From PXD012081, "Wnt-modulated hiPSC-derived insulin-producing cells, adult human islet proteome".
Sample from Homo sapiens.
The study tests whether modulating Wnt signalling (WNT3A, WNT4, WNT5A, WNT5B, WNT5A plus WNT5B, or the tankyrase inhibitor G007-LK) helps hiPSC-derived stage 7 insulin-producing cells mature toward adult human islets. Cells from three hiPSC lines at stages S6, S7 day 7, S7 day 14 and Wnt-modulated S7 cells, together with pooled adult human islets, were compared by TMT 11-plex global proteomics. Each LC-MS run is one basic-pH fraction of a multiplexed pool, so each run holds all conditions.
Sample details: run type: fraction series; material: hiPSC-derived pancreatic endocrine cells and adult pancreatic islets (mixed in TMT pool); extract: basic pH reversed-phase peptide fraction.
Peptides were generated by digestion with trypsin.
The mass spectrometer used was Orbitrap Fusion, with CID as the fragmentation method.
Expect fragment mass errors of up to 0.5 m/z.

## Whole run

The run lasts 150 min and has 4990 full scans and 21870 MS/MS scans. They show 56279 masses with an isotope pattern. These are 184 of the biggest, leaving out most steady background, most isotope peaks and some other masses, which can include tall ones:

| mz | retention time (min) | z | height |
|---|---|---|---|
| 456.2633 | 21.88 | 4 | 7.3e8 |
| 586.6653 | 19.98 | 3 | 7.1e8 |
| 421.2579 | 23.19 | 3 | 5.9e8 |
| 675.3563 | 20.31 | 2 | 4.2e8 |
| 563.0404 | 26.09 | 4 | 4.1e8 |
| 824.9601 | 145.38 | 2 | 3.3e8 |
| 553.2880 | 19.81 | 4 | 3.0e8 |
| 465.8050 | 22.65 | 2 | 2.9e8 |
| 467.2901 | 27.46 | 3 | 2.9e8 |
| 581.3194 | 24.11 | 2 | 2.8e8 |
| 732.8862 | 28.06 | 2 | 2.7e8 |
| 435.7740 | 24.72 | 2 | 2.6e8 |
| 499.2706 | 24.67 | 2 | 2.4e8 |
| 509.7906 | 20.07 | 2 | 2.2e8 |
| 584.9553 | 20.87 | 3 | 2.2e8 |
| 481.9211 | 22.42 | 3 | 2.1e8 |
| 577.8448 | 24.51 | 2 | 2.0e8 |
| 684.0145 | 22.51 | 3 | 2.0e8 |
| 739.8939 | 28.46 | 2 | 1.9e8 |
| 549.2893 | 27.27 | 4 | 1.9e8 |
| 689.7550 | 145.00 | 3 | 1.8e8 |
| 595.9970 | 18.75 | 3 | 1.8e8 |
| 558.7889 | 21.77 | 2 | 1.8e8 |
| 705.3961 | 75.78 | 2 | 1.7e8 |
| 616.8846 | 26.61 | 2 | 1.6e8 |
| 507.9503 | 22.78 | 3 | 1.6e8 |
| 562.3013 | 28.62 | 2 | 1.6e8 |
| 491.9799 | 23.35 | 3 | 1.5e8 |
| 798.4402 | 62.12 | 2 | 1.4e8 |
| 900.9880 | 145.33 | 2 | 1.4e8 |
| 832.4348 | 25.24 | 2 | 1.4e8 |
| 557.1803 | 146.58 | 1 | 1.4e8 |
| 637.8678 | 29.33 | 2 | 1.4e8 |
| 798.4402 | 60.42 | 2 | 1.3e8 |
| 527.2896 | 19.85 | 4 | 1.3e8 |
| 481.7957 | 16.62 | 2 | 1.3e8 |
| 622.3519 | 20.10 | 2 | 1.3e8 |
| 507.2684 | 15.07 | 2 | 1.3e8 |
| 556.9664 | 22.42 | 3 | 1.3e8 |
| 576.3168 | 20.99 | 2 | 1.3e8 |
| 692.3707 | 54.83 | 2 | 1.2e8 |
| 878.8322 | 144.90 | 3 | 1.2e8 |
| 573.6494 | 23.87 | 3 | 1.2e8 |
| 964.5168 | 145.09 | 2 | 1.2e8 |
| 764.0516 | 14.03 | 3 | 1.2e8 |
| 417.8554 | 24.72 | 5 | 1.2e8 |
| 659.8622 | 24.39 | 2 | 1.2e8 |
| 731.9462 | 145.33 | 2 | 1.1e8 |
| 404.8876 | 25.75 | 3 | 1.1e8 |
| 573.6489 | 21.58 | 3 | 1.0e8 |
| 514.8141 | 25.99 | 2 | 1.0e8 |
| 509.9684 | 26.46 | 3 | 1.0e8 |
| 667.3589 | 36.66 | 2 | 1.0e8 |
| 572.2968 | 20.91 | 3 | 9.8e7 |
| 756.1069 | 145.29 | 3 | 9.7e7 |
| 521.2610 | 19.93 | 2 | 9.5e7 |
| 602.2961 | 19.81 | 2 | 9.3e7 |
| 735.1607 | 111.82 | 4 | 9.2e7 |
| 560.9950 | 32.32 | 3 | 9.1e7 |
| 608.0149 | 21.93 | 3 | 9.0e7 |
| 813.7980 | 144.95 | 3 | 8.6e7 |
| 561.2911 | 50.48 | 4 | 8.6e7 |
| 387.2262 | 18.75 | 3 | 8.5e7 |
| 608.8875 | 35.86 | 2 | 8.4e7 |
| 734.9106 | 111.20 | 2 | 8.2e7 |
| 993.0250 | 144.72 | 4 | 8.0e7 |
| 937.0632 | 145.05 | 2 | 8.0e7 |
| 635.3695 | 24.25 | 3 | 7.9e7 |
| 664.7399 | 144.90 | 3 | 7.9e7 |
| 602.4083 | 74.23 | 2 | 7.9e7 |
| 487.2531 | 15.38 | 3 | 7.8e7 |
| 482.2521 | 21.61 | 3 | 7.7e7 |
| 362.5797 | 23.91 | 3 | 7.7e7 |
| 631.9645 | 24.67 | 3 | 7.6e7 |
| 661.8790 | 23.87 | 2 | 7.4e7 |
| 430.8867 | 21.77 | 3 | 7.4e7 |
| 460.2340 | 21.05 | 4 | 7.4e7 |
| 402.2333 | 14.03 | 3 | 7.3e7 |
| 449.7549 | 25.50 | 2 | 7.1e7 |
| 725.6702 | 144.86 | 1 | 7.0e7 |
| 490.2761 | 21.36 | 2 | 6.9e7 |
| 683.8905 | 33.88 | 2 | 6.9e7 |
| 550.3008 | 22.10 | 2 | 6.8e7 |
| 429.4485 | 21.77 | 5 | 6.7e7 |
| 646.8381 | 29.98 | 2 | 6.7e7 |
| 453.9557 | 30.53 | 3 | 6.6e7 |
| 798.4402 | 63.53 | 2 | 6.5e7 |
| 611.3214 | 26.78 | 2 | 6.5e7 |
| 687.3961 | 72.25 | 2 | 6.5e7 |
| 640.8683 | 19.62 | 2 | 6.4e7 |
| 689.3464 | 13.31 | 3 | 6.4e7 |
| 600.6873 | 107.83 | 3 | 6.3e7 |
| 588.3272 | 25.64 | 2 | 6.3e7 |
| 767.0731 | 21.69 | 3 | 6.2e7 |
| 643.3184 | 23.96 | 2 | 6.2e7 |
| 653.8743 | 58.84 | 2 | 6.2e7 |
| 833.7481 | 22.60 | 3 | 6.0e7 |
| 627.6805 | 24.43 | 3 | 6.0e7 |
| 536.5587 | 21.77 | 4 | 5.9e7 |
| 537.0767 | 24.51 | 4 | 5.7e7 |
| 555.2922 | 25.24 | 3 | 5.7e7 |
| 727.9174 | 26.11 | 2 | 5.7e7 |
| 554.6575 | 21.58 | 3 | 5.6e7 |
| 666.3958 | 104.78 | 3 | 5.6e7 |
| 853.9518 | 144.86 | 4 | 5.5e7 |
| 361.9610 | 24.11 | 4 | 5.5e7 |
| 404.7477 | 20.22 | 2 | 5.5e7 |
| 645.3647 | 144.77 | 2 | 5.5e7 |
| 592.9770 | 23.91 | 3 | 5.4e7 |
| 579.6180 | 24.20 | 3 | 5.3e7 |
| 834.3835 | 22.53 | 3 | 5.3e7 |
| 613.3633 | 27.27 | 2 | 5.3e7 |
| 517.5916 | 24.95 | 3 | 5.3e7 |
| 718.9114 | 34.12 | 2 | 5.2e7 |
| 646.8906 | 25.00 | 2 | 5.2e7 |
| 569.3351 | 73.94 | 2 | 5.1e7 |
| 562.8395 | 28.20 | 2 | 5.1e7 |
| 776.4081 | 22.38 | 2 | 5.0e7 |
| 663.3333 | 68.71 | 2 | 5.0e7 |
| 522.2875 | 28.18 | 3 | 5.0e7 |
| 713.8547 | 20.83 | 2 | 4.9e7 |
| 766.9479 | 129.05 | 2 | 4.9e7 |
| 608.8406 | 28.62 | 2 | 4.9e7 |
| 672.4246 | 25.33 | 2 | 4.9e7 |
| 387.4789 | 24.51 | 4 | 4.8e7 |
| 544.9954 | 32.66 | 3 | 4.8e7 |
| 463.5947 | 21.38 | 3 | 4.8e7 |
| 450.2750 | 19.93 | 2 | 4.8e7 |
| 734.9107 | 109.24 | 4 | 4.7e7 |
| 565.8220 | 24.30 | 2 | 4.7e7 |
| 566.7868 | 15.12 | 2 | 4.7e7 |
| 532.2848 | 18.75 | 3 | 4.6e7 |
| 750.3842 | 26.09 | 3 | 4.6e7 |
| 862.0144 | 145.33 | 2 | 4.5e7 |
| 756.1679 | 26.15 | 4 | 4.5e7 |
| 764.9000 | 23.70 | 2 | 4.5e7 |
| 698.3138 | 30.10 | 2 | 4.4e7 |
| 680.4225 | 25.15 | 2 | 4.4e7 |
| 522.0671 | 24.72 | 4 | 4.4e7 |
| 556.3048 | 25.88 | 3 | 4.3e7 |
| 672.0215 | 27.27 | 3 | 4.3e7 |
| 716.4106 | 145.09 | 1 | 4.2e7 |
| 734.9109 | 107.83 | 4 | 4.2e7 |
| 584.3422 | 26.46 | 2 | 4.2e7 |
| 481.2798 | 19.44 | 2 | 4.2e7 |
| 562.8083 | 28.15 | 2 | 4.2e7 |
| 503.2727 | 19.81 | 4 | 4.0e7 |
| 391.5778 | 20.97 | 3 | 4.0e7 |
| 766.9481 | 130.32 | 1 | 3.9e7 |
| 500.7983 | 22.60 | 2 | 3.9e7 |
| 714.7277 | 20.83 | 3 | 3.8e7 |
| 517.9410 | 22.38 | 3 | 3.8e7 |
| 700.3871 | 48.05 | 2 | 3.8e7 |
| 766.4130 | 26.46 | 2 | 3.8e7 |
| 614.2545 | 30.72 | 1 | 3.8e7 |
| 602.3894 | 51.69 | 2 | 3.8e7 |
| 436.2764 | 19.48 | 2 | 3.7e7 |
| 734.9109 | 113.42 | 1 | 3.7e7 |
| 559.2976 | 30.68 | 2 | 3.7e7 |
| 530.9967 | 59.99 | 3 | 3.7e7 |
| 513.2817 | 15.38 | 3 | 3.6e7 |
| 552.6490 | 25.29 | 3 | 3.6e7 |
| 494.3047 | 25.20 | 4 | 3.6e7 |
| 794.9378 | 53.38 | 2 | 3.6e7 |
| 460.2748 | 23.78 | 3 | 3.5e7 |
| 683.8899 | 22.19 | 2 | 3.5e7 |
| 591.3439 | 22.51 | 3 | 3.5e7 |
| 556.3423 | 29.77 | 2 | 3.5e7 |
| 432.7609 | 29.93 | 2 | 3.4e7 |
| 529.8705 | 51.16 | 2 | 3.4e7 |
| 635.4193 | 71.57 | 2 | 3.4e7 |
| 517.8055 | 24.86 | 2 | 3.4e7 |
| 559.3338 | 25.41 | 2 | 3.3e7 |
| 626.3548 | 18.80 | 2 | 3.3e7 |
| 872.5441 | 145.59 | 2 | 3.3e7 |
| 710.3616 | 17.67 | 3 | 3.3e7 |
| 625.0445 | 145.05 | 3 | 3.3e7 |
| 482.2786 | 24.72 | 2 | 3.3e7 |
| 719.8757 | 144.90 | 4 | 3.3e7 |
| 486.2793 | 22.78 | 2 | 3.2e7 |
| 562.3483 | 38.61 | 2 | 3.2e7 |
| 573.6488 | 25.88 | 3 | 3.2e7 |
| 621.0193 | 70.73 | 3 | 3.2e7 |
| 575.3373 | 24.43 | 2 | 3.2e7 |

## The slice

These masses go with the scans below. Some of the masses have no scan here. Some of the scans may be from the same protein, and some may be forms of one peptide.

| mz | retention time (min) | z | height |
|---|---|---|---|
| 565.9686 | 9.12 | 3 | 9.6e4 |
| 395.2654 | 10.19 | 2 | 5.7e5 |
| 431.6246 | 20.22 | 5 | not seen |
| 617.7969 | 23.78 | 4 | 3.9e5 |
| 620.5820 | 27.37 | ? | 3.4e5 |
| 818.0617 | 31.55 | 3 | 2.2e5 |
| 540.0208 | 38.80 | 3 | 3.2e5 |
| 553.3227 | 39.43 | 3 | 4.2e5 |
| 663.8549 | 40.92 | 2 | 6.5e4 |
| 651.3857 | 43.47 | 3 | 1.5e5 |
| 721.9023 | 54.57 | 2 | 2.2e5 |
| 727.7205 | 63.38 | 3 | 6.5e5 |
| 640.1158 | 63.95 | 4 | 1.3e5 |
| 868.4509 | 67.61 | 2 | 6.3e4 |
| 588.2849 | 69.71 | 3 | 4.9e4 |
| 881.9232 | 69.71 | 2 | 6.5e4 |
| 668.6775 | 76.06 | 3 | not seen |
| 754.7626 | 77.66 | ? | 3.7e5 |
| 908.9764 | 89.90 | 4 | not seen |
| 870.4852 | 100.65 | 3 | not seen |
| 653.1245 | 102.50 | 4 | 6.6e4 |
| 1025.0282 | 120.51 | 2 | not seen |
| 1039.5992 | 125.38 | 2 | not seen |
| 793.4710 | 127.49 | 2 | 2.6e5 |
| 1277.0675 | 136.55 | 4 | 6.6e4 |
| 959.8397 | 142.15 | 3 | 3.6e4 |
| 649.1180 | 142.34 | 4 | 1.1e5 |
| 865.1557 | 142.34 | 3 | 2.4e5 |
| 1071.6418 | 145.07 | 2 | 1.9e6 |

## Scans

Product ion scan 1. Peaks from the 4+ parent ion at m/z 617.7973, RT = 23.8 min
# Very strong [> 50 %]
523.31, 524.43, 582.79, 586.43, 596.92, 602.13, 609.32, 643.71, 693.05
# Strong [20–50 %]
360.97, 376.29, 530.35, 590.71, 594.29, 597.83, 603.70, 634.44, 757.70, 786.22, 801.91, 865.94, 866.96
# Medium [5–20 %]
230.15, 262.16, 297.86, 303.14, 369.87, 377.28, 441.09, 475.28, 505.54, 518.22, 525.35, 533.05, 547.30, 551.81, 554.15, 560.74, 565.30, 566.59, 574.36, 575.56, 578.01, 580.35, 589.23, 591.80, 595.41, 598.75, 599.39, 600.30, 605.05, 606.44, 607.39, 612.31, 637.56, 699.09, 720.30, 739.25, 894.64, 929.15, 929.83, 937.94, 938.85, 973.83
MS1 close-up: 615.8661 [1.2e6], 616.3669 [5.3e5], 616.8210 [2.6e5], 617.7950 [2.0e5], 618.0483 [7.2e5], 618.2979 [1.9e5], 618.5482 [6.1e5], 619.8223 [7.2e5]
Best hit: (tmt)-K(tmt)SQDFC(cam)C(cam)EGC(cam)GSAM(ox)K(tmt)
Probability: 99%
Protein: Ubiquitin-conjugating enzyme E2 J1 (UBE2J1, Q9Y385)
Assignments:
523.31: y2
693.05: b7^2+
757.70: b8^2+
786.22: b9^2+
376.29: y1
865.94: b10^2+
594.29: y3
533.05: b5^2+
937.94: b12^2+
973.83: b13^2+
894.64: b11^2+
377.28: y1 M+1
595.41: y3 M+1
297.86: y3^2+
720.30: y5-H2O
369.87: y5^2+
929.15: b12-H2O^2+
262.16: y2^2+

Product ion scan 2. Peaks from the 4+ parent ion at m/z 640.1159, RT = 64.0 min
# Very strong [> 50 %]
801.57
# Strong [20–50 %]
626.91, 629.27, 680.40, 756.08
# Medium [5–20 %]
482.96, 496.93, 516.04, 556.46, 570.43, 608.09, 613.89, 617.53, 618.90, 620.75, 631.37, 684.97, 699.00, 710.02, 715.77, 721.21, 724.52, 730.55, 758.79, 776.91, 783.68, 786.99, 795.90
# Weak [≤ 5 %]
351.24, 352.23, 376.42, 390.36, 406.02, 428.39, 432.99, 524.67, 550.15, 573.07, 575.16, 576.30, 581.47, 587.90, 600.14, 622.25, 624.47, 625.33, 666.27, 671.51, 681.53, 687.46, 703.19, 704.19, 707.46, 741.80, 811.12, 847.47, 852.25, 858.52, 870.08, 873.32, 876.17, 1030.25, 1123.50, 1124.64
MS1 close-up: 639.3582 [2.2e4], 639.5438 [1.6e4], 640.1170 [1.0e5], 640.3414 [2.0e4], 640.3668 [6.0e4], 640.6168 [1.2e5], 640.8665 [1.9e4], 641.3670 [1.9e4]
Best hit: (tmt)-GK(tmt)YGQFSGLNPGGRPITPPR
Probability: 90%
Protein: Serine/threonine-protein phosphatase PP1-alpha catalytic subunit (PPP1CA, P62136)
Assignments:
626.91: b14^3+
756.08: b10^2+
680.40: y6
795.90: b11-NH3^2+ or b11-H2O^2+
730.55: b17^3+
710.02: y14^2+
496.93: b5^2+
699.00: b9^2+
783.68: y15^2+
613.89: b7^2+
570.43: b6^2+
681.53: y6 M+1
876.17: y17^2+
581.47: y11^2+
351.24: y3-H2O

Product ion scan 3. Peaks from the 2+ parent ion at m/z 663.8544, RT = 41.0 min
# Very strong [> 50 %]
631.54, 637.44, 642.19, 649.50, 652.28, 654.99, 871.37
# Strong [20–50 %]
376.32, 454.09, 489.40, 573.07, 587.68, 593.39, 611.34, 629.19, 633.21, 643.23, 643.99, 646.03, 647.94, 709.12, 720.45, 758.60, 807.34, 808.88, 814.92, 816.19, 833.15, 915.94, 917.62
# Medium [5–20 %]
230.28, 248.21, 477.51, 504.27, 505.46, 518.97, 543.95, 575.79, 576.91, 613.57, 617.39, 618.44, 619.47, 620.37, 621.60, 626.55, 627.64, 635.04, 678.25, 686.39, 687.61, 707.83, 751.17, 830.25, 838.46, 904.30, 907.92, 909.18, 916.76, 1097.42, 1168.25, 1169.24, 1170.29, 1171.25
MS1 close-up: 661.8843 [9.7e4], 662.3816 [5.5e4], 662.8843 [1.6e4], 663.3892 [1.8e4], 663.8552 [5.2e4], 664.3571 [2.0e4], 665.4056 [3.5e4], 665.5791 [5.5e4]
Best hit: (tmt)-STAC(cam)ALAFTR
Probability: 99%
Protein: Methyltransferase-like protein 25B (METTL25B, Q96FB5)
Assignments:
649.50: b4
654.99: precursor-H2O^2+
720.45: b5
489.40: b3
904.30: b7
678.25: y6
838.46: y7

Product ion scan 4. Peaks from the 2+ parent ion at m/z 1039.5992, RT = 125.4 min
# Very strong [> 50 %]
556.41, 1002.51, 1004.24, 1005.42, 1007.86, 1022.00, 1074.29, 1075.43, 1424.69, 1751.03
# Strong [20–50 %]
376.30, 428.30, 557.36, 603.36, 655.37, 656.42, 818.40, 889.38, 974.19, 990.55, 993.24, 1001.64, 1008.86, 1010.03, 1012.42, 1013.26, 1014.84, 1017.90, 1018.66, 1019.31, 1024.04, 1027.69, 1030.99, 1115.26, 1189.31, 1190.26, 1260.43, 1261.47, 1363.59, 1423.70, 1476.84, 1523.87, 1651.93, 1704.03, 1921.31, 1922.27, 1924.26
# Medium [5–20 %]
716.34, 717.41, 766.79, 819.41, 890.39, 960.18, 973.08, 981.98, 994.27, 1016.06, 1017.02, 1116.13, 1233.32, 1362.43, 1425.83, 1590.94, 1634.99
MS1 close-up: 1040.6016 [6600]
Best hit: (tmt)-VVQVYADTQEINLK(tmt)
Probability: 99%
Protein: E3 ubiquitin-protein ligase TRIM33 (TRIM33, Q9UPN9)
Assignments:
1004.24: b7
1074.29: y7
556.41: b3
1423.70: y10
655.37: b4
603.36: y3
889.38: b6
1260.43: y9
818.40: b5
1189.31: y8
376.30: y1
428.30: b2
557.36: b3 M+1
819.41: b5 M+1
1362.43: b10
890.39: b6 M+1
716.34: y4
1233.32: b9

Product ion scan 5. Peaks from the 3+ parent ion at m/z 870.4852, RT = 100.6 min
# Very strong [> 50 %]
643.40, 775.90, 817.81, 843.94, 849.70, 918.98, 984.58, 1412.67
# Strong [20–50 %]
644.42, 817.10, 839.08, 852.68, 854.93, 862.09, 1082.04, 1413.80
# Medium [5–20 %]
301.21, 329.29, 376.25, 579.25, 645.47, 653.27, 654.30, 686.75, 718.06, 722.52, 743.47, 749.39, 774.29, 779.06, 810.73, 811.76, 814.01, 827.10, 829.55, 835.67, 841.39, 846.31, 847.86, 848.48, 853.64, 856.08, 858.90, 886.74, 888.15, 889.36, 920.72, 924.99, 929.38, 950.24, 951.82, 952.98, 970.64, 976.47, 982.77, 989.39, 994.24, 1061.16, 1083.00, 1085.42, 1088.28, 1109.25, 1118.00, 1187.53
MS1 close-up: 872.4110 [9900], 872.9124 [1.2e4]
Best hit: (tmt)-K(tmt)GQAVTLM(ox)MDATNMPAVK(tmt)
Probability: 60%
Close rivals: (tmt)-K(tmt)GQAVTLMM(ox)DATNMPAVK(tmt) (40%)
The peaks do not settle the modification site.
Protein: Squalene synthase (FDFT1, P37268)
Assignments, taking the likeliest candidate:
643.40: y4
918.98: b13^2+
775.90: b10^2+
852.68: b12-H2O^2+
376.25: y1
654.30: y10^2+
579.25: y9-H2O^2+ or b7^2+
718.06: b9^2+
1118.00: b17^2+
989.39: y7

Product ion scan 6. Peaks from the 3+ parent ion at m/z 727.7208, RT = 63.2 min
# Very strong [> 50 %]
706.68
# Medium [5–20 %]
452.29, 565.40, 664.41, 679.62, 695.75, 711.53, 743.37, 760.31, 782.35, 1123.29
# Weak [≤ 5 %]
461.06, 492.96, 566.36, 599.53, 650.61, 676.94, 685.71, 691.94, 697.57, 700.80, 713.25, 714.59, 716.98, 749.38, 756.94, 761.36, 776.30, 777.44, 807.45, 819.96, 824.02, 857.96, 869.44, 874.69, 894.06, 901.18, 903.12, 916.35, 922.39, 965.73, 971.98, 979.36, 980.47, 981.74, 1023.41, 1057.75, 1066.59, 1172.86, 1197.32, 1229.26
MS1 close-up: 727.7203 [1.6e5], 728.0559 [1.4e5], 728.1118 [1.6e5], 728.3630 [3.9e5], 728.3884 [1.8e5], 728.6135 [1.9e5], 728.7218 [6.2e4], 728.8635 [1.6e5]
Best hit: (tmt)-M(ox)GTPVPRPPQDMGQIGVR
Probability: 90%
Protein: Splicing factor 3B subunit 2 (SF3B2, Q13435)
Assignments:
711.53: b11^2+
743.37: y7-NH3
760.31: y7
824.02: y15^2+
903.12: y17^2+
874.69: y16^2+
599.53: y11^2+
761.36: y7 M+1

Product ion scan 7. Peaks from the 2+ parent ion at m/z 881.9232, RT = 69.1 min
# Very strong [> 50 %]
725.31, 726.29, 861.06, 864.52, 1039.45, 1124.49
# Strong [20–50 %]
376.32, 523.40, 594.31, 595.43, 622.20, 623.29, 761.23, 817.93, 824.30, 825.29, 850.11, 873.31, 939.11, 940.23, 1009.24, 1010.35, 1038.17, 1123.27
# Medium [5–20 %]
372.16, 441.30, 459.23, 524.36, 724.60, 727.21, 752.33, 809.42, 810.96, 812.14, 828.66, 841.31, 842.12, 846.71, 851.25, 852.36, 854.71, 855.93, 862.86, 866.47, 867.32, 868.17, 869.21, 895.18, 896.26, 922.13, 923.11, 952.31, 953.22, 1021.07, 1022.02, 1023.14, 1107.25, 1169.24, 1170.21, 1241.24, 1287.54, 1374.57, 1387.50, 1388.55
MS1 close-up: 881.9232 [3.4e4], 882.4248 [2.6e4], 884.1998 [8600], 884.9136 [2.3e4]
Best hit: (ac)-SIM(ox)SYNGGAVMAM(ox)K(tmt)
Probability: 99%
Protein: Proteasome subunit beta type-3 (PSMB3, P49720)
Assignments:
725.31: y4
726.29: y4 M+1
594.31: y3
824.30: y5
850.11: b8-H2O
1038.17: b10
1009.24: y8
622.20: b5-H2O
1123.27: y9
939.11: b9
376.32: y1
810.96: b7
895.18: y6
952.31: y7
922.13: b9-NH3
868.17: b8
851.25: b8-H2O M+1
1169.24: b11
1387.50: b13

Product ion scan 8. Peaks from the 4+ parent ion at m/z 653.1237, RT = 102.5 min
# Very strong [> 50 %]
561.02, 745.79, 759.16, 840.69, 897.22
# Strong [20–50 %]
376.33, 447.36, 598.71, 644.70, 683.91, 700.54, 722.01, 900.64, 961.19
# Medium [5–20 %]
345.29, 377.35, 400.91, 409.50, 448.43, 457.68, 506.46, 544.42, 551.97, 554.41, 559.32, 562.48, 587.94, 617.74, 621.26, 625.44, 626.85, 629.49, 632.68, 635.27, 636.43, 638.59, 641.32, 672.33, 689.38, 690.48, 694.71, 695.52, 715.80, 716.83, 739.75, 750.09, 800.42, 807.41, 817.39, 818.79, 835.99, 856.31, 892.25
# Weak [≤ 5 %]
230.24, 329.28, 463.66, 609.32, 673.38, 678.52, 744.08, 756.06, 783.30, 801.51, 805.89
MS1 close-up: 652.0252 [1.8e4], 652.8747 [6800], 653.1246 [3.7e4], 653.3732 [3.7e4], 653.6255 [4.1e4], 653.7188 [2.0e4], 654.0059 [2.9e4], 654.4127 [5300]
Best hit: (tmt)-LTEDK(tmt)ETLQYLQQNAK(tmt)
Probability: 99%
Protein: Gamma-tubulin complex component 2 (TUBGCP2, Q9BSJ2)
Assignments:
759.16: b9^2+
840.69: b10^2+
897.22: b11^2+
961.19: b12^2+
376.33: y1
447.36: y2
638.59: b7^2+
689.38: y4
800.42: y5-NH3
817.39: y5
672.33: y4-NH3
448.43: y2 M+1
690.48: y4 M+1
544.42: y3-NH3
377.35: y1 M+1
673.38: y4-NH3 M+1
801.51: y5-NH3 M+1

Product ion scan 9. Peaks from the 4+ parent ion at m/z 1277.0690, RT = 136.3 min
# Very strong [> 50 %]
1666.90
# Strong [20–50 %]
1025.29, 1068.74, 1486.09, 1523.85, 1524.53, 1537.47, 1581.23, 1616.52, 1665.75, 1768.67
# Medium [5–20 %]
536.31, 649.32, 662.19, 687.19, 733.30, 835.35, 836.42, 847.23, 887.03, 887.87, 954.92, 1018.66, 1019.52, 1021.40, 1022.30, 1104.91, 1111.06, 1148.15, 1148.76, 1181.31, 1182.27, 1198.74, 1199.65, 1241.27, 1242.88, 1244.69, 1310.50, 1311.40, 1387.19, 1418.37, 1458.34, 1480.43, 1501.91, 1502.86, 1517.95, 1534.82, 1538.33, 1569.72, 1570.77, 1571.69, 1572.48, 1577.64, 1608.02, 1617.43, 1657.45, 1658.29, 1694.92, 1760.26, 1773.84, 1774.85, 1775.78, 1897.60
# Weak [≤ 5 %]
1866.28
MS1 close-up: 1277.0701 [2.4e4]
Best hit: (tmt)-DTSEAPSSSDEK(tmt)SEQVC(cam)TSC(cam)EDNASAVGFC(cam)VEC(cam)GEWLC(cam)K(tmt) picked at isotope +2
Probability: 45%
Close rivals: (tmt)-DTSEAPSSSDEK(tmt)SEQVC(cam)TSC(cam)EDN(deam)ASAVGFC(cam)VEC(cam)GEWLC(cam)K(tmt) picked at isotope +1 (40%); (tmt)-DTSEAPSSSDEK(tmt)SEQ(deam)VC(cam)TSC(cam)EDNASAVGFC(cam)VEC(cam)GEWLC(cam)K(tmt) picked at isotope +1 (15%)
A deamidated peptide is hard to tell from a heavier isotope of the unmodified one.
Protein: E3 ubiquitin-protein ligase TRIM33 (TRIM33, Q9UPN9)
Assignments, taking the likeliest candidate:
1068.74: b16^2+
1665.75: b27^2+
1616.52: b26^2+
1537.47: b24^2+
1524.53: y36^3+
835.35: y4
1021.40: y6
536.31: y2
1310.50: y8
1897.60: b31^2+
649.32: y3
887.87: y12^2+
1773.84: y12
1774.85: y12 M+1
954.92: b14^2+
733.30: b5
1501.91: b23^2+
1387.19: b21^2+
1569.72: y10
1570.77: y10 M+1
1311.40: y8 M+1
1022.30: y6 M+1
836.42: y4 M+1
662.19: b4

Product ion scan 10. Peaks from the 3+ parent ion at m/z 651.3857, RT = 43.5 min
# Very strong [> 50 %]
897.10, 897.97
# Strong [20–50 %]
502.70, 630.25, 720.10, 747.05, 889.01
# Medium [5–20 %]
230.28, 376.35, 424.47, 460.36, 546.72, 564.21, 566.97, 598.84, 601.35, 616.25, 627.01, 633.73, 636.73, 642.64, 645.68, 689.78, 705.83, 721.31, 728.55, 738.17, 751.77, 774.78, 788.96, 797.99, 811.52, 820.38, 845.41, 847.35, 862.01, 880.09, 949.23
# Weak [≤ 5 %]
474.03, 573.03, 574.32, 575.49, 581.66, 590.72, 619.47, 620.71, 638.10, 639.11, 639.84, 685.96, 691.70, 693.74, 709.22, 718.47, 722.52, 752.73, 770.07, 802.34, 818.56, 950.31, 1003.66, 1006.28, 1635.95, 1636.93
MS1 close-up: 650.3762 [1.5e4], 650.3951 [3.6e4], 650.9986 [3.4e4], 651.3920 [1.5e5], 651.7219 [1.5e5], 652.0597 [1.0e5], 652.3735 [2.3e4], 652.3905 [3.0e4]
Best hit: (tmt)-TEGGFVEGVNK(tmt)K(tmt)
Probability: 99%
Protein: Bile salt-activated lipase (CEL, P19835)
Assignments:
502.70: y5^2+
747.05: y10^2+
811.52: y11^2+
616.25: y7^2+
738.17: y10-H2O^2+
949.23: b7
788.96: b11^2+
645.68: precursor-H2O^3+
601.35: b10-H2O^2+
566.97: y6^2+
376.35: y1
820.38: b6
424.47: y3^2+
847.35: y3
1003.66: y5
574.32: b4
950.31: b7 M+1
718.47: y9^2+
1006.28: b8

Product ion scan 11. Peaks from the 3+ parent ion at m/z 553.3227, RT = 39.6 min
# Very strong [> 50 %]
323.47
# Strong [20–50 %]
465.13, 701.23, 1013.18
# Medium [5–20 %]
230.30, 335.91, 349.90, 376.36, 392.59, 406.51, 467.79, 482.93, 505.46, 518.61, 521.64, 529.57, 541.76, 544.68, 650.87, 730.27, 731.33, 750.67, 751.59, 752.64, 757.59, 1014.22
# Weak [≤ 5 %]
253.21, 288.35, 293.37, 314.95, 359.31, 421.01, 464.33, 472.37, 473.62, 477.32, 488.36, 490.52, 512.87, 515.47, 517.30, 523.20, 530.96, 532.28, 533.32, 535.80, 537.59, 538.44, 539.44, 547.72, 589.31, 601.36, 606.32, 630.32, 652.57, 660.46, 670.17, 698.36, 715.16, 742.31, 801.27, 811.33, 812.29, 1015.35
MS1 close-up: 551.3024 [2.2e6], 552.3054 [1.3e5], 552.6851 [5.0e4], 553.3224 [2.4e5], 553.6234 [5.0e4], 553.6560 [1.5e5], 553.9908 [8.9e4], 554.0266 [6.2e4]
Best hit: (tmt)-EIEEAPDIRK(tmt)
Probability: 99%
Protein: RNA polymerase II subunit A C-terminal domain phosphatase (CTDP1, Q9Y5B0)
Assignments:
323.47: y3^2+
465.13: y6^2+
1013.18: b7
1014.22: b7 M+1
730.27: b4
376.36: y1
650.87: y9^2+
731.33: b4 M+1
801.27: b5
532.28: y2
601.36: b3

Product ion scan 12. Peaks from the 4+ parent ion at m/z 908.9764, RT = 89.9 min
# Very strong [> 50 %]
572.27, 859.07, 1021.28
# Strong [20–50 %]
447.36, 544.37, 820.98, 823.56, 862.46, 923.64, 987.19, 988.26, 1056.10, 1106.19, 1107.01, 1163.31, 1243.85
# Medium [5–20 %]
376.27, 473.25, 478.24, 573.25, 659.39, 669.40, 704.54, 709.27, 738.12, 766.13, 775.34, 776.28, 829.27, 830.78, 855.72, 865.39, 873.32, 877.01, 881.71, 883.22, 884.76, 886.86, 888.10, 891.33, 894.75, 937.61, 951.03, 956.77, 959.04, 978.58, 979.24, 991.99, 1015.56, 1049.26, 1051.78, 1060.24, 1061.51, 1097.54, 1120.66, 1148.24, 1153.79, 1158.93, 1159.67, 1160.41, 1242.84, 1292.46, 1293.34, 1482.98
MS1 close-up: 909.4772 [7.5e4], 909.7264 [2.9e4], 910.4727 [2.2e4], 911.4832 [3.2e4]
Best hit: (tmt)-ENVPPGPEVC(cam)ITHQEGEK(tmt)ISANENSLAVR
Probability: 99%
Protein: LIM domain and actin-binding protein 1 (LIMA1, Q9UHB6)
Assignments:
1021.28: y26^3+
572.27: b3
859.07: y14^2+
1056.10: y17^2+
1107.01: y18^2+
823.56: b6
923.64: y15^2+
862.46: y21^3+
1163.31: y19^2+
820.98: b18^3+
544.37: a3
1153.79: b28^3+
473.25: b2
937.61: y23^3+
978.58: b16-H2O^2+ or y16-H2O^2+
704.54: y17^3+
959.04: b15^2+
573.25: b3 M+1
1120.66: b27^3+ or a9
894.75: b14^2+
830.78: b13^2+ or y13^2+
829.27: y20^3+
1482.98: y25^2+
1292.46: y21^2+
956.77: y24^3+
659.39: y6
669.40: b4

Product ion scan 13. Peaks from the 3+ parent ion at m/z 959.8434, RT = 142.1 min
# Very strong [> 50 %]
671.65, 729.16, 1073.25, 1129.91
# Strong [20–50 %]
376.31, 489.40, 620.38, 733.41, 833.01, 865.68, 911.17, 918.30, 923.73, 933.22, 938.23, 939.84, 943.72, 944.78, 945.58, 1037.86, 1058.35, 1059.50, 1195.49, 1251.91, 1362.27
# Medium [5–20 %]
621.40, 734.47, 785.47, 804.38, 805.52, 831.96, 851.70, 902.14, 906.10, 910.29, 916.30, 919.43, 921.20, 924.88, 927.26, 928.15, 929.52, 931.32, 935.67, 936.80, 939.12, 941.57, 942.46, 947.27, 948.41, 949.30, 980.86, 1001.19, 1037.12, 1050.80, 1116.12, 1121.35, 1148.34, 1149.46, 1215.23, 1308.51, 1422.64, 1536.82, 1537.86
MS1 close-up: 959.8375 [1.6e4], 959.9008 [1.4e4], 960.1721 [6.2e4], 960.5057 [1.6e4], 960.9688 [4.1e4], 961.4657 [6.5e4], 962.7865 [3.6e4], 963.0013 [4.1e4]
Best hit: (tmt)-RWQASSLPADDLC(cam)TENAIMLK(tmt)
Probability: 99%
Protein: Cytoplasmic dynein 1 heavy chain 1 (DYNC1H1, Q14204)
Assignments:
1073.25: b17^2+
1129.91: b18^2+
729.16: b11^2+
671.65: b10^2+
620.38: y3
733.41: y4
1195.49: b19^2+
1251.91: b20^2+
1037.86: b16^2+
918.30: y6
1058.35: b7
376.31: y1
865.68: b13^2+
945.58: b6
489.40: y2
621.40: y3 M+1
734.47: y4 M+1
919.43: y6 M+1
804.38: y5
980.86: b15^2+
785.47: b12^2+
916.30: b14^2+
1308.51: y9
1537.86: y11 M+1
1536.82: y11

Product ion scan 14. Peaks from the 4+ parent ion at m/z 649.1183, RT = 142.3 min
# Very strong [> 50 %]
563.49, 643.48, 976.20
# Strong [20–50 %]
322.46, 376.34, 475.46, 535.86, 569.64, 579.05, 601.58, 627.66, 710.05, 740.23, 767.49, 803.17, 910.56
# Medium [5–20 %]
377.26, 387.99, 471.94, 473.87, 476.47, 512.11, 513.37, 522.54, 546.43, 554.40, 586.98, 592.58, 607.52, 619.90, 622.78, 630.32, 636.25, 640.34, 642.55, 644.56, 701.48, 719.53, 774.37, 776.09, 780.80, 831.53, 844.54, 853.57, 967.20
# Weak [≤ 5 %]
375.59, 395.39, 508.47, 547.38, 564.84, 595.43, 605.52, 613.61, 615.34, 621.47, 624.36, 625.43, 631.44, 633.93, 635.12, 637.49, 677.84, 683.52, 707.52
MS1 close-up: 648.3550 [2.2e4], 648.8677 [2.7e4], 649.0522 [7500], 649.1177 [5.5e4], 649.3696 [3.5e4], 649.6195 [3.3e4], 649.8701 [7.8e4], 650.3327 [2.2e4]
Best hit: (tmt)-K(tmt)GQAVTLMMDATNMPAVK(tmt)
Probability: 99%
Protein: Squalene synthase (FDFT1, P37268)
Assignments:
976.20: b14^2+
643.48: y4
579.05: b7^2+
910.56: b13^2+
767.49: b10^2+
322.46: y4^2+
376.34: y1
803.17: b11^2+
475.46: y2
710.05: b9^2+
853.57: b12^2+
719.53: y11^2+
546.43: y3
522.54: b6^2+
776.09: y12^2+
844.54: b12-H2O^2+
471.94: b5^2+
377.26: y1 M+1
476.47: y2 M+1
625.43: y4-H2O
547.38: y3 M+1

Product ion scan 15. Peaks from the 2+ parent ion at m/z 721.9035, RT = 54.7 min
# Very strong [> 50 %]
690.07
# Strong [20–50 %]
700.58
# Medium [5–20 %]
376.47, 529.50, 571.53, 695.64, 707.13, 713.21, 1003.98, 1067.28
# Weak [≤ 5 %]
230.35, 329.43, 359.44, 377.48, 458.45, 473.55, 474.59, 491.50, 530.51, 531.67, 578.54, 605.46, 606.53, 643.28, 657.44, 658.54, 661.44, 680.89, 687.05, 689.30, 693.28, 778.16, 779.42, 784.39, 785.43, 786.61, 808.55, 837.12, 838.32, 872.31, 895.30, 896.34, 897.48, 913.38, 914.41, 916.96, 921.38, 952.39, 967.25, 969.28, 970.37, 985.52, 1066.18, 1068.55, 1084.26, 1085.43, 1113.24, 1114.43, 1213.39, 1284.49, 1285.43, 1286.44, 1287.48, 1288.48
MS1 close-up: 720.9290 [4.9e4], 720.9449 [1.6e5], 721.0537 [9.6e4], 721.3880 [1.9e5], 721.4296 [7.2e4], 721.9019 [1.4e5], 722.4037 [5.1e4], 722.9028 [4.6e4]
Best hit: (tmt)-EVIFM(ox)SDK(tmt)
Probability: 95%
Protein: Deoxycytidylate deaminase (DCTD, P32321)
Assignments:
700.58: b4-H2O
376.47: y1
713.21: precursor-H2O^2+
571.53: b3
473.55: y2-H2O
578.54: y3
458.45: b2
377.48: y1 M+1
491.50: y2

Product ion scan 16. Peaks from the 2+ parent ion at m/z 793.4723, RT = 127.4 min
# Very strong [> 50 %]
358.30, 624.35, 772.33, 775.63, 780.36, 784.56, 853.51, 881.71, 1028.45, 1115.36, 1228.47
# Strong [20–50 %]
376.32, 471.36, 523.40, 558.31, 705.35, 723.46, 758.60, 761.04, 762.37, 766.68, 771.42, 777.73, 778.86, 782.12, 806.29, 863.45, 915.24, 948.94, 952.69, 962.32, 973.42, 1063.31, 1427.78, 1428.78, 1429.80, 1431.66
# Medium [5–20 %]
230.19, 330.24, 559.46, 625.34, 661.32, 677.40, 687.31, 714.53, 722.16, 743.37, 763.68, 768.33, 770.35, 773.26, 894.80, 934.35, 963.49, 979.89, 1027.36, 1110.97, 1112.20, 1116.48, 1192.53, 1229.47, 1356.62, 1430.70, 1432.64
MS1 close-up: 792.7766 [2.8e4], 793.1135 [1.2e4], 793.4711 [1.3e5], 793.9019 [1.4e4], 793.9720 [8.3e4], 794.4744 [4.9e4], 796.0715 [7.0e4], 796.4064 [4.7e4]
Best hit: (tmt)-QLSFTGVTFK(tmt)
Probability: 99%
Protein: Protein strawberry notch homolog 1 (SBNO1, A3KN83)
Assignments:
784.56: precursor-H2O^2+
881.71: y6
1115.36: y8
780.36: y5
1028.45: y7
624.35: y3
358.30: b1 or y1-H2O
1228.47: y9
962.32: b7
558.31: b3
376.32: y1
705.35: b4
471.36: b2
863.45: b6
523.40: y2
806.29: b5
723.46: y4
1063.31: b8
1116.48: y8 M+1
687.31: b4-H2O
330.24: a1
1229.47: y9 M+1
677.40: a4
1192.53: b9-H2O
625.34: y3 M+1
963.49: b7 M+1
559.46: b3 M+1

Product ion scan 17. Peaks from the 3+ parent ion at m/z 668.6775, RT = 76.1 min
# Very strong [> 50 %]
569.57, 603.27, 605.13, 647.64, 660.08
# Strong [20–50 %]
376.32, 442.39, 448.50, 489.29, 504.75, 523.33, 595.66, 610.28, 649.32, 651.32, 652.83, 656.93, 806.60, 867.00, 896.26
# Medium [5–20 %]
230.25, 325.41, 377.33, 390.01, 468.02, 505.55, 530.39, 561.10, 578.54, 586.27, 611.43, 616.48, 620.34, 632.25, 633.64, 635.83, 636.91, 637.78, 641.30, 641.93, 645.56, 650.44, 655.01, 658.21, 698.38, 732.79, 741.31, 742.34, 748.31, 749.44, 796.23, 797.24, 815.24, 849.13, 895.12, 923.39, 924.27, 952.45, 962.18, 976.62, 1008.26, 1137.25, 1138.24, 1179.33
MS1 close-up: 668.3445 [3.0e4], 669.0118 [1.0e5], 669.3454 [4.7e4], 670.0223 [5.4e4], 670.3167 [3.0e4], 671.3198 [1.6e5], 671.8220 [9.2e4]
Best hit: (tmt)-YNLQM(ox)LEAEGSM(ox)K(tmt)
Probability: 99%
Protein: FAD synthase (FLAD1, Q8NFF5)
Assignments:
605.13: b8^2+
603.27: b3-NH3
569.57: b7^2+
376.32: y1
806.60: y12^2+
610.28: y3
523.33: y2
489.29: b2-H2O
649.32: y4-H2O
504.75: b6^2+
748.31: b4
796.23: y5
620.34: b3
611.43: y3 M+1
377.33: y1 M+1
797.24: y5 M+1
741.31: b11^2+
650.44: y4-H2O M+1

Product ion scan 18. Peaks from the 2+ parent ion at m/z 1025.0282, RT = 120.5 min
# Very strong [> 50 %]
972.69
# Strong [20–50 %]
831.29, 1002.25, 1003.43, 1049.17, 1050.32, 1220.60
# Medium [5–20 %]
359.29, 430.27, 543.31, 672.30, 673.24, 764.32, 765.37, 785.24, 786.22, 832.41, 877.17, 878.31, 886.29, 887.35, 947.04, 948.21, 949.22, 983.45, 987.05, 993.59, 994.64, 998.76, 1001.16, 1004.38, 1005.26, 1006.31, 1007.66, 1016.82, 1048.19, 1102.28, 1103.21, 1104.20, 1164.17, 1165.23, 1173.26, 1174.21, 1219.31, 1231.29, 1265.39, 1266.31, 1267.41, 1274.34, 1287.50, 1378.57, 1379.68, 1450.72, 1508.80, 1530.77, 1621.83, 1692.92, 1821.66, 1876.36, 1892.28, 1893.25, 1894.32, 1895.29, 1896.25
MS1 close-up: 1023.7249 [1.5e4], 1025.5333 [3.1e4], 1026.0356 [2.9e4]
Best hit: (tmt)-EALELTDTGLLSGSEER
Probability: 90%
Protein: Cytoplasmic dynein 1 heavy chain 1 (DYNC1H1, Q14204)
Assignments:
1048.19: y10
1001.16: b7
672.30: b4
1102.28: b8
886.29: b6
947.04: y9
543.31: b3
983.45: b7-H2O
785.24: b5

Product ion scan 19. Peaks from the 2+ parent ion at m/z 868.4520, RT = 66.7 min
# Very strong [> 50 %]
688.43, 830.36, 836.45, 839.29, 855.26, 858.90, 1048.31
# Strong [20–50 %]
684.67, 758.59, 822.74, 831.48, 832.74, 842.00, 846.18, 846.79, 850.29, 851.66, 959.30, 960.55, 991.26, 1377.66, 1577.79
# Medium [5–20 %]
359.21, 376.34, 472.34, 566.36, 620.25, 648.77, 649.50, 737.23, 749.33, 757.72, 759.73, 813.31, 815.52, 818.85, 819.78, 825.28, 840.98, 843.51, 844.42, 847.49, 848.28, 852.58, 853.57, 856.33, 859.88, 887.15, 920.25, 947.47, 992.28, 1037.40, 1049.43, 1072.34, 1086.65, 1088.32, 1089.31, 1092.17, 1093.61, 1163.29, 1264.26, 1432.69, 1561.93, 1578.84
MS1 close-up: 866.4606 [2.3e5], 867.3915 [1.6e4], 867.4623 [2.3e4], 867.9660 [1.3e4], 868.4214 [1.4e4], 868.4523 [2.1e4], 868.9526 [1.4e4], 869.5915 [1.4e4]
Relative to scan 18, this peptide measures about 313.15 Da lighter. The peaks in common include that scan's y9 and y10. Shifted by that mass: that scan's b4 to 359.21 (b1 here), b5 to 472.34 (b2 here).
Best hit: (tmt)-ELTDTGLLSGSEER
Probability: 99%
Protein: Cytoplasmic dynein 1 heavy chain 1 (DYNC1H1, Q14204)
Assignments:
1048.31: y10
959.30: b7
846.18: b6
1377.66: y13
1072.34: b8
1264.26: y12
359.21: b1
1432.69: b12
947.47: y9
472.34: b2
1163.29: y11
1049.43: y10 M+1

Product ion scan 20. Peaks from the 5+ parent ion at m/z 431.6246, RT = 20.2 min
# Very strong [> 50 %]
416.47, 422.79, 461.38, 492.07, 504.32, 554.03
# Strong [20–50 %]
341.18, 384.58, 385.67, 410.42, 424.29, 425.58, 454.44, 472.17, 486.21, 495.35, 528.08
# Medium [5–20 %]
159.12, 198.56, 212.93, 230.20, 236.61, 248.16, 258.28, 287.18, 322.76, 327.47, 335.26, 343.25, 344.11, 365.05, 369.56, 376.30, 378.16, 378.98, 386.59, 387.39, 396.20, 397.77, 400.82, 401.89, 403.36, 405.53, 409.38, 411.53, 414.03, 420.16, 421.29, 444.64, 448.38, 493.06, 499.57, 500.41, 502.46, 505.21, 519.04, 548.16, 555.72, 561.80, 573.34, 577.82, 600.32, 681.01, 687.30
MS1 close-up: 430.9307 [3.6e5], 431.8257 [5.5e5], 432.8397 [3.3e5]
Best hit: (tmt)-GHAWLK(tmt)DDEATHC(cam)R
Probability: 99%
Protein: RUN and FYVE domain-containing protein 1 (RUFY1, Q96T51)
Assignments:
492.07: y10^3+
461.38: b8^3+
504.32: b9^3+
554.03: y11^3+
454.44: y9^3+
424.29: b2
528.08: b10^3+
495.35: b3
341.18: b4^2+
472.17: y3
387.39: y6^2+
502.46: y8^2+
212.93: b2^2+
335.26: y2
396.20: a2
397.77: b5^2+
287.18: b1
444.64: y7^2+
573.34: y4
681.01: y9^2+
159.12: Imm-W
248.16: b3^2+

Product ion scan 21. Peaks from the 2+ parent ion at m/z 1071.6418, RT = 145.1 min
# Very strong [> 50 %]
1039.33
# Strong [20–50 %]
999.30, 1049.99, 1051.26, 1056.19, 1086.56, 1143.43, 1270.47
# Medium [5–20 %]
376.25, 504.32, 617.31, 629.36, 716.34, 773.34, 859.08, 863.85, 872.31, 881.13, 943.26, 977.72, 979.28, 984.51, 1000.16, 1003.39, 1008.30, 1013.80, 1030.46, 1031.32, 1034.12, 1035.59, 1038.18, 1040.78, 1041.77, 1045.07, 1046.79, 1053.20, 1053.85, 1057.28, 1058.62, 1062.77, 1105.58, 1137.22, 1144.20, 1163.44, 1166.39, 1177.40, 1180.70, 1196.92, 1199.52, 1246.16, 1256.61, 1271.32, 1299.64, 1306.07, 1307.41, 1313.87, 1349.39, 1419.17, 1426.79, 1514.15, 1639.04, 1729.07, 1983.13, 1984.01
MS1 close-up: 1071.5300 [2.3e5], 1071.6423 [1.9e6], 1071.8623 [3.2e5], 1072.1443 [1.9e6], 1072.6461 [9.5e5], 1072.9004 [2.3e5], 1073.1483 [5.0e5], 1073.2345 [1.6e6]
Best hit: (tmt)-AISQSGVALSPWVIQK(tmt)
Probability: 99%
Protein: Bile salt-activated lipase (CEL, P19835)
Assignments:
1039.33: b9-NH3
1143.43: b10
1056.19: b9
999.30: y6
1086.56: y7
1270.47: y9
872.31: b7
943.26: b8
1426.79: y11 or b12
1199.52: y8
1057.28: b9 M+1
716.34: y4 or b5
1271.32: y9 M+1
773.34: b6
617.31: y3
1729.07: y14
1000.16: y6 M+1
376.25: y1
629.36: b4
1062.77: precursor-H2O^2+
504.32: y2
1639.04: b14

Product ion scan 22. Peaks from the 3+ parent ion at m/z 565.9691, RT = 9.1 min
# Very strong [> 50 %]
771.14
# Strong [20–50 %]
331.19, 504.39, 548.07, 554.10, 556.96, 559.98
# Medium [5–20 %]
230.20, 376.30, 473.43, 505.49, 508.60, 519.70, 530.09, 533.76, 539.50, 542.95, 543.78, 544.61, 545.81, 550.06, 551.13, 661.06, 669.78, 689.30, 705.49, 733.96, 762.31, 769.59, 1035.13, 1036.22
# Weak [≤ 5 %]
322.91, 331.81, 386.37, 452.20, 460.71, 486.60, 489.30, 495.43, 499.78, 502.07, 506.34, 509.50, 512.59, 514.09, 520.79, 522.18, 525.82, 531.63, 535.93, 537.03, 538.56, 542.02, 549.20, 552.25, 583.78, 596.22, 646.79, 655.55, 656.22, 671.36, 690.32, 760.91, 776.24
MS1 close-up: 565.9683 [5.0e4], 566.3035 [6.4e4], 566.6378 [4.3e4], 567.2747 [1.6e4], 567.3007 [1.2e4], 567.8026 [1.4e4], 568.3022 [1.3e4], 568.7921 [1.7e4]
Best hit: (tmt)-GVSSESSGDREK(tmt)
Probability: 99%
Protein: Splicing factor 3B subunit 2 (SF3B2, Q13435)
Assignments:
504.39: y7^2+
331.19: y3^2+
689.30: b5
1035.13: b9
376.30: y1
661.06: y3 or b11^2+
1036.22: b9 M+1
690.32: b5 M+1
596.22: b10^2+

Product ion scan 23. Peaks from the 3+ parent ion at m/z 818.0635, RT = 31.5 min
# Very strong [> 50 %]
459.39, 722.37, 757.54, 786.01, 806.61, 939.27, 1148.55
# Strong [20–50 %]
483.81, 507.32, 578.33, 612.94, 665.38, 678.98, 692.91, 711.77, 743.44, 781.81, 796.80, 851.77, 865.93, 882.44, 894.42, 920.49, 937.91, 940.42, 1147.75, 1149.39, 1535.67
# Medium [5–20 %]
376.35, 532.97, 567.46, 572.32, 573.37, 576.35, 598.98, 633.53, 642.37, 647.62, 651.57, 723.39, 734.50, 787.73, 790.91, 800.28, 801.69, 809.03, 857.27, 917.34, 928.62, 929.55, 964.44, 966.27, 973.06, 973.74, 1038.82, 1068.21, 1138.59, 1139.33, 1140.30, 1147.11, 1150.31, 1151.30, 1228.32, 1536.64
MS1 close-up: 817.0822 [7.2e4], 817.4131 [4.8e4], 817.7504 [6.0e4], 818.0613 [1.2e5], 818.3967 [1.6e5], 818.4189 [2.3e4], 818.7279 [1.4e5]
Relative to scan 1, the neutral mass is about 15.99 Da lighter. Shared peaks include scan 1's b7^2+, b8^2+, b9^2+, b10^2+, b11^2+, b12^2+, b13^2+ and y1. Moved by the same mass: that scan's y2 to 507.32, y3 to 578.33.
Best hit: (tmt)-K(tmt)SQDFC(cam)C(cam)EGC(cam)GSAMK(tmt)
Probability: 99%
Protein: Ubiquitin-conjugating enzyme E2 J1 (UBE2J1, Q9Y385)
Assignments:
459.39: b4^2+
757.54: b8^2+
722.37: y5
786.01: b9^2+
865.93: b10^2+
937.91: b12^2+
894.42: b11^2+
692.91: b7^2+
507.32: y2
578.33: y3
882.44: y6
1535.67: y11
665.38: y4
612.94: b6^2+
376.35: y1
1038.82: b14^2+
964.44: b13-H2O^2+
973.74: b13^2+
532.97: b5^2+
1536.64: y11 M+1
723.39: y5 M+1

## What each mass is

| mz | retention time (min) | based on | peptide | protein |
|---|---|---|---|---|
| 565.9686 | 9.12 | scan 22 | (tmt)-GVSSESSGDREK(tmt) | SF3B2 |
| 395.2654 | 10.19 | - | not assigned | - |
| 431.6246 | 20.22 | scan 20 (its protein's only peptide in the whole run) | (tmt)-GHAWLK(tmt)DDEATHC(cam)R | RUFY1 (rests on one peptide) |
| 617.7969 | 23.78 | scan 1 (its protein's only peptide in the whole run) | (tmt)-K(tmt)SQDFC(cam)C(cam)EGC(cam)GSAM(ox)K(tmt) | UBE2J1 (rests on one peptide) |
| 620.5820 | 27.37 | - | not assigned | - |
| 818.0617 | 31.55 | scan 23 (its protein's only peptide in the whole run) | (tmt)-K(tmt)SQDFC(cam)C(cam)EGC(cam)GSAMK(tmt) | UBE2J1 (rests on one peptide) |
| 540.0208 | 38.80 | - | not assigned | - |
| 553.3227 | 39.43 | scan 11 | (tmt)-EIEEAPDIRK(tmt) | CTDP1 |
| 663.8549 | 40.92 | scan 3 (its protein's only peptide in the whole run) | (tmt)-STAC(cam)ALAFTR | METTL25B (rests on one peptide) |
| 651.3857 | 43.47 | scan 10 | (tmt)-TEGGFVEGVNK(tmt)K(tmt) | CEL |
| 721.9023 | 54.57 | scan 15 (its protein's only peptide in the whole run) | (tmt)-EVIFM(ox)SDK(tmt) | DCTD (rests on one peptide) |
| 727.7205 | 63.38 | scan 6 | (tmt)-M(ox)GTPVPRPPQDMGQIGVR | SF3B2 |
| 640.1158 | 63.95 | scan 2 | (tmt)-GK(tmt)YGQFSGLNPGGRPITPPR | PPP1CA |
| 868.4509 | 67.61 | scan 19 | (tmt)-ELTDTGLLSGSEER | DYNC1H1 |
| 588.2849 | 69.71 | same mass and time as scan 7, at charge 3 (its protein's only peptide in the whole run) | (ac)-SIM(ox)SYNGGAVMAM(ox)K(tmt) | PSMB3 (rests on one peptide) |
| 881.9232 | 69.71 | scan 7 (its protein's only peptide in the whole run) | (ac)-SIM(ox)SYNGGAVMAM(ox)K(tmt) | PSMB3 (rests on one peptide) |
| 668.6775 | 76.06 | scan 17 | (tmt)-YNLQM(ox)LEAEGSM(ox)K(tmt) | FLAD1 |
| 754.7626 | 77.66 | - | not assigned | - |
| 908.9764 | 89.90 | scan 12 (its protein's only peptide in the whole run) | (tmt)-ENVPPGPEVC(cam)ITHQEGEK(tmt)ISANENSLAVR | LIMA1 (rests on one peptide) |
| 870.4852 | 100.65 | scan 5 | (tmt)-K(tmt)GQAVTLM(ox)MDATNMPAVK(tmt) (site uncertain) | FDFT1 |
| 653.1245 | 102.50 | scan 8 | (tmt)-LTEDK(tmt)ETLQYLQQNAK(tmt) | TUBGCP2 |
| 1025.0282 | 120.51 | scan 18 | (tmt)-EALELTDTGLLSGSEER | DYNC1H1 |
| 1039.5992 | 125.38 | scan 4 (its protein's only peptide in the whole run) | (tmt)-VVQVYADTQEINLK(tmt) | TRIM33 (rests on one peptide) |
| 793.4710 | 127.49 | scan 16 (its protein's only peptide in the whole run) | (tmt)-QLSFTGVTFK(tmt) | SBNO1 (rests on one peptide) |
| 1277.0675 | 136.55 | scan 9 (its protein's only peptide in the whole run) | (tmt)-DTSEAPSSSDEK(tmt)SEQVC(cam)TSC(cam)EDNASAVGFC(cam)VEC(cam)GEWLC(cam)K(tmt) picked at isotope +2 (uncertain) | TRIM33 (rests on one peptide) |
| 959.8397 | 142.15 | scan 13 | (tmt)-RWQASSLPADDLC(cam)TENAIMLK(tmt) | DYNC1H1 |
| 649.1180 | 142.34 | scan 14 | (tmt)-K(tmt)GQAVTLMMDATNMPAVK(tmt) | FDFT1 |
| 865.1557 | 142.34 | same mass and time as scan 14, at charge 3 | (tmt)-K(tmt)GQAVTLMMDATNMPAVK(tmt) | FDFT1 |
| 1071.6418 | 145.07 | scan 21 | (tmt)-AISQSGVALSPWVIQK(tmt) | CEL |

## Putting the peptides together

- Scans 4 and 9: 2 peptides of E3 ubiquitin-protein ligase TRIM33 (TRIM33, Q9UPN9). These scans cover residues 201-239 and 1044-1057 of its 1127 residues.
- Scans 6 and 22: 2 peptides of Splicing factor 3B subunit 2 (SF3B2, Q13435). These scans cover residues 199-216 and 341-352 of its 895 residues.
- Scans 10 and 21: 2 peptides of Bile salt-activated lipase (CEL, P19835). These scans cover residues 28-39 and 236-251 of its 753 residues.
- Scans 13, 18 and 19: 3 peptides of Cytoplasmic dynein 1 heavy chain 1 (DYNC1H1, Q14204). These scans cover residues 1302-1318 and 3561-3581 of its 4646 residues.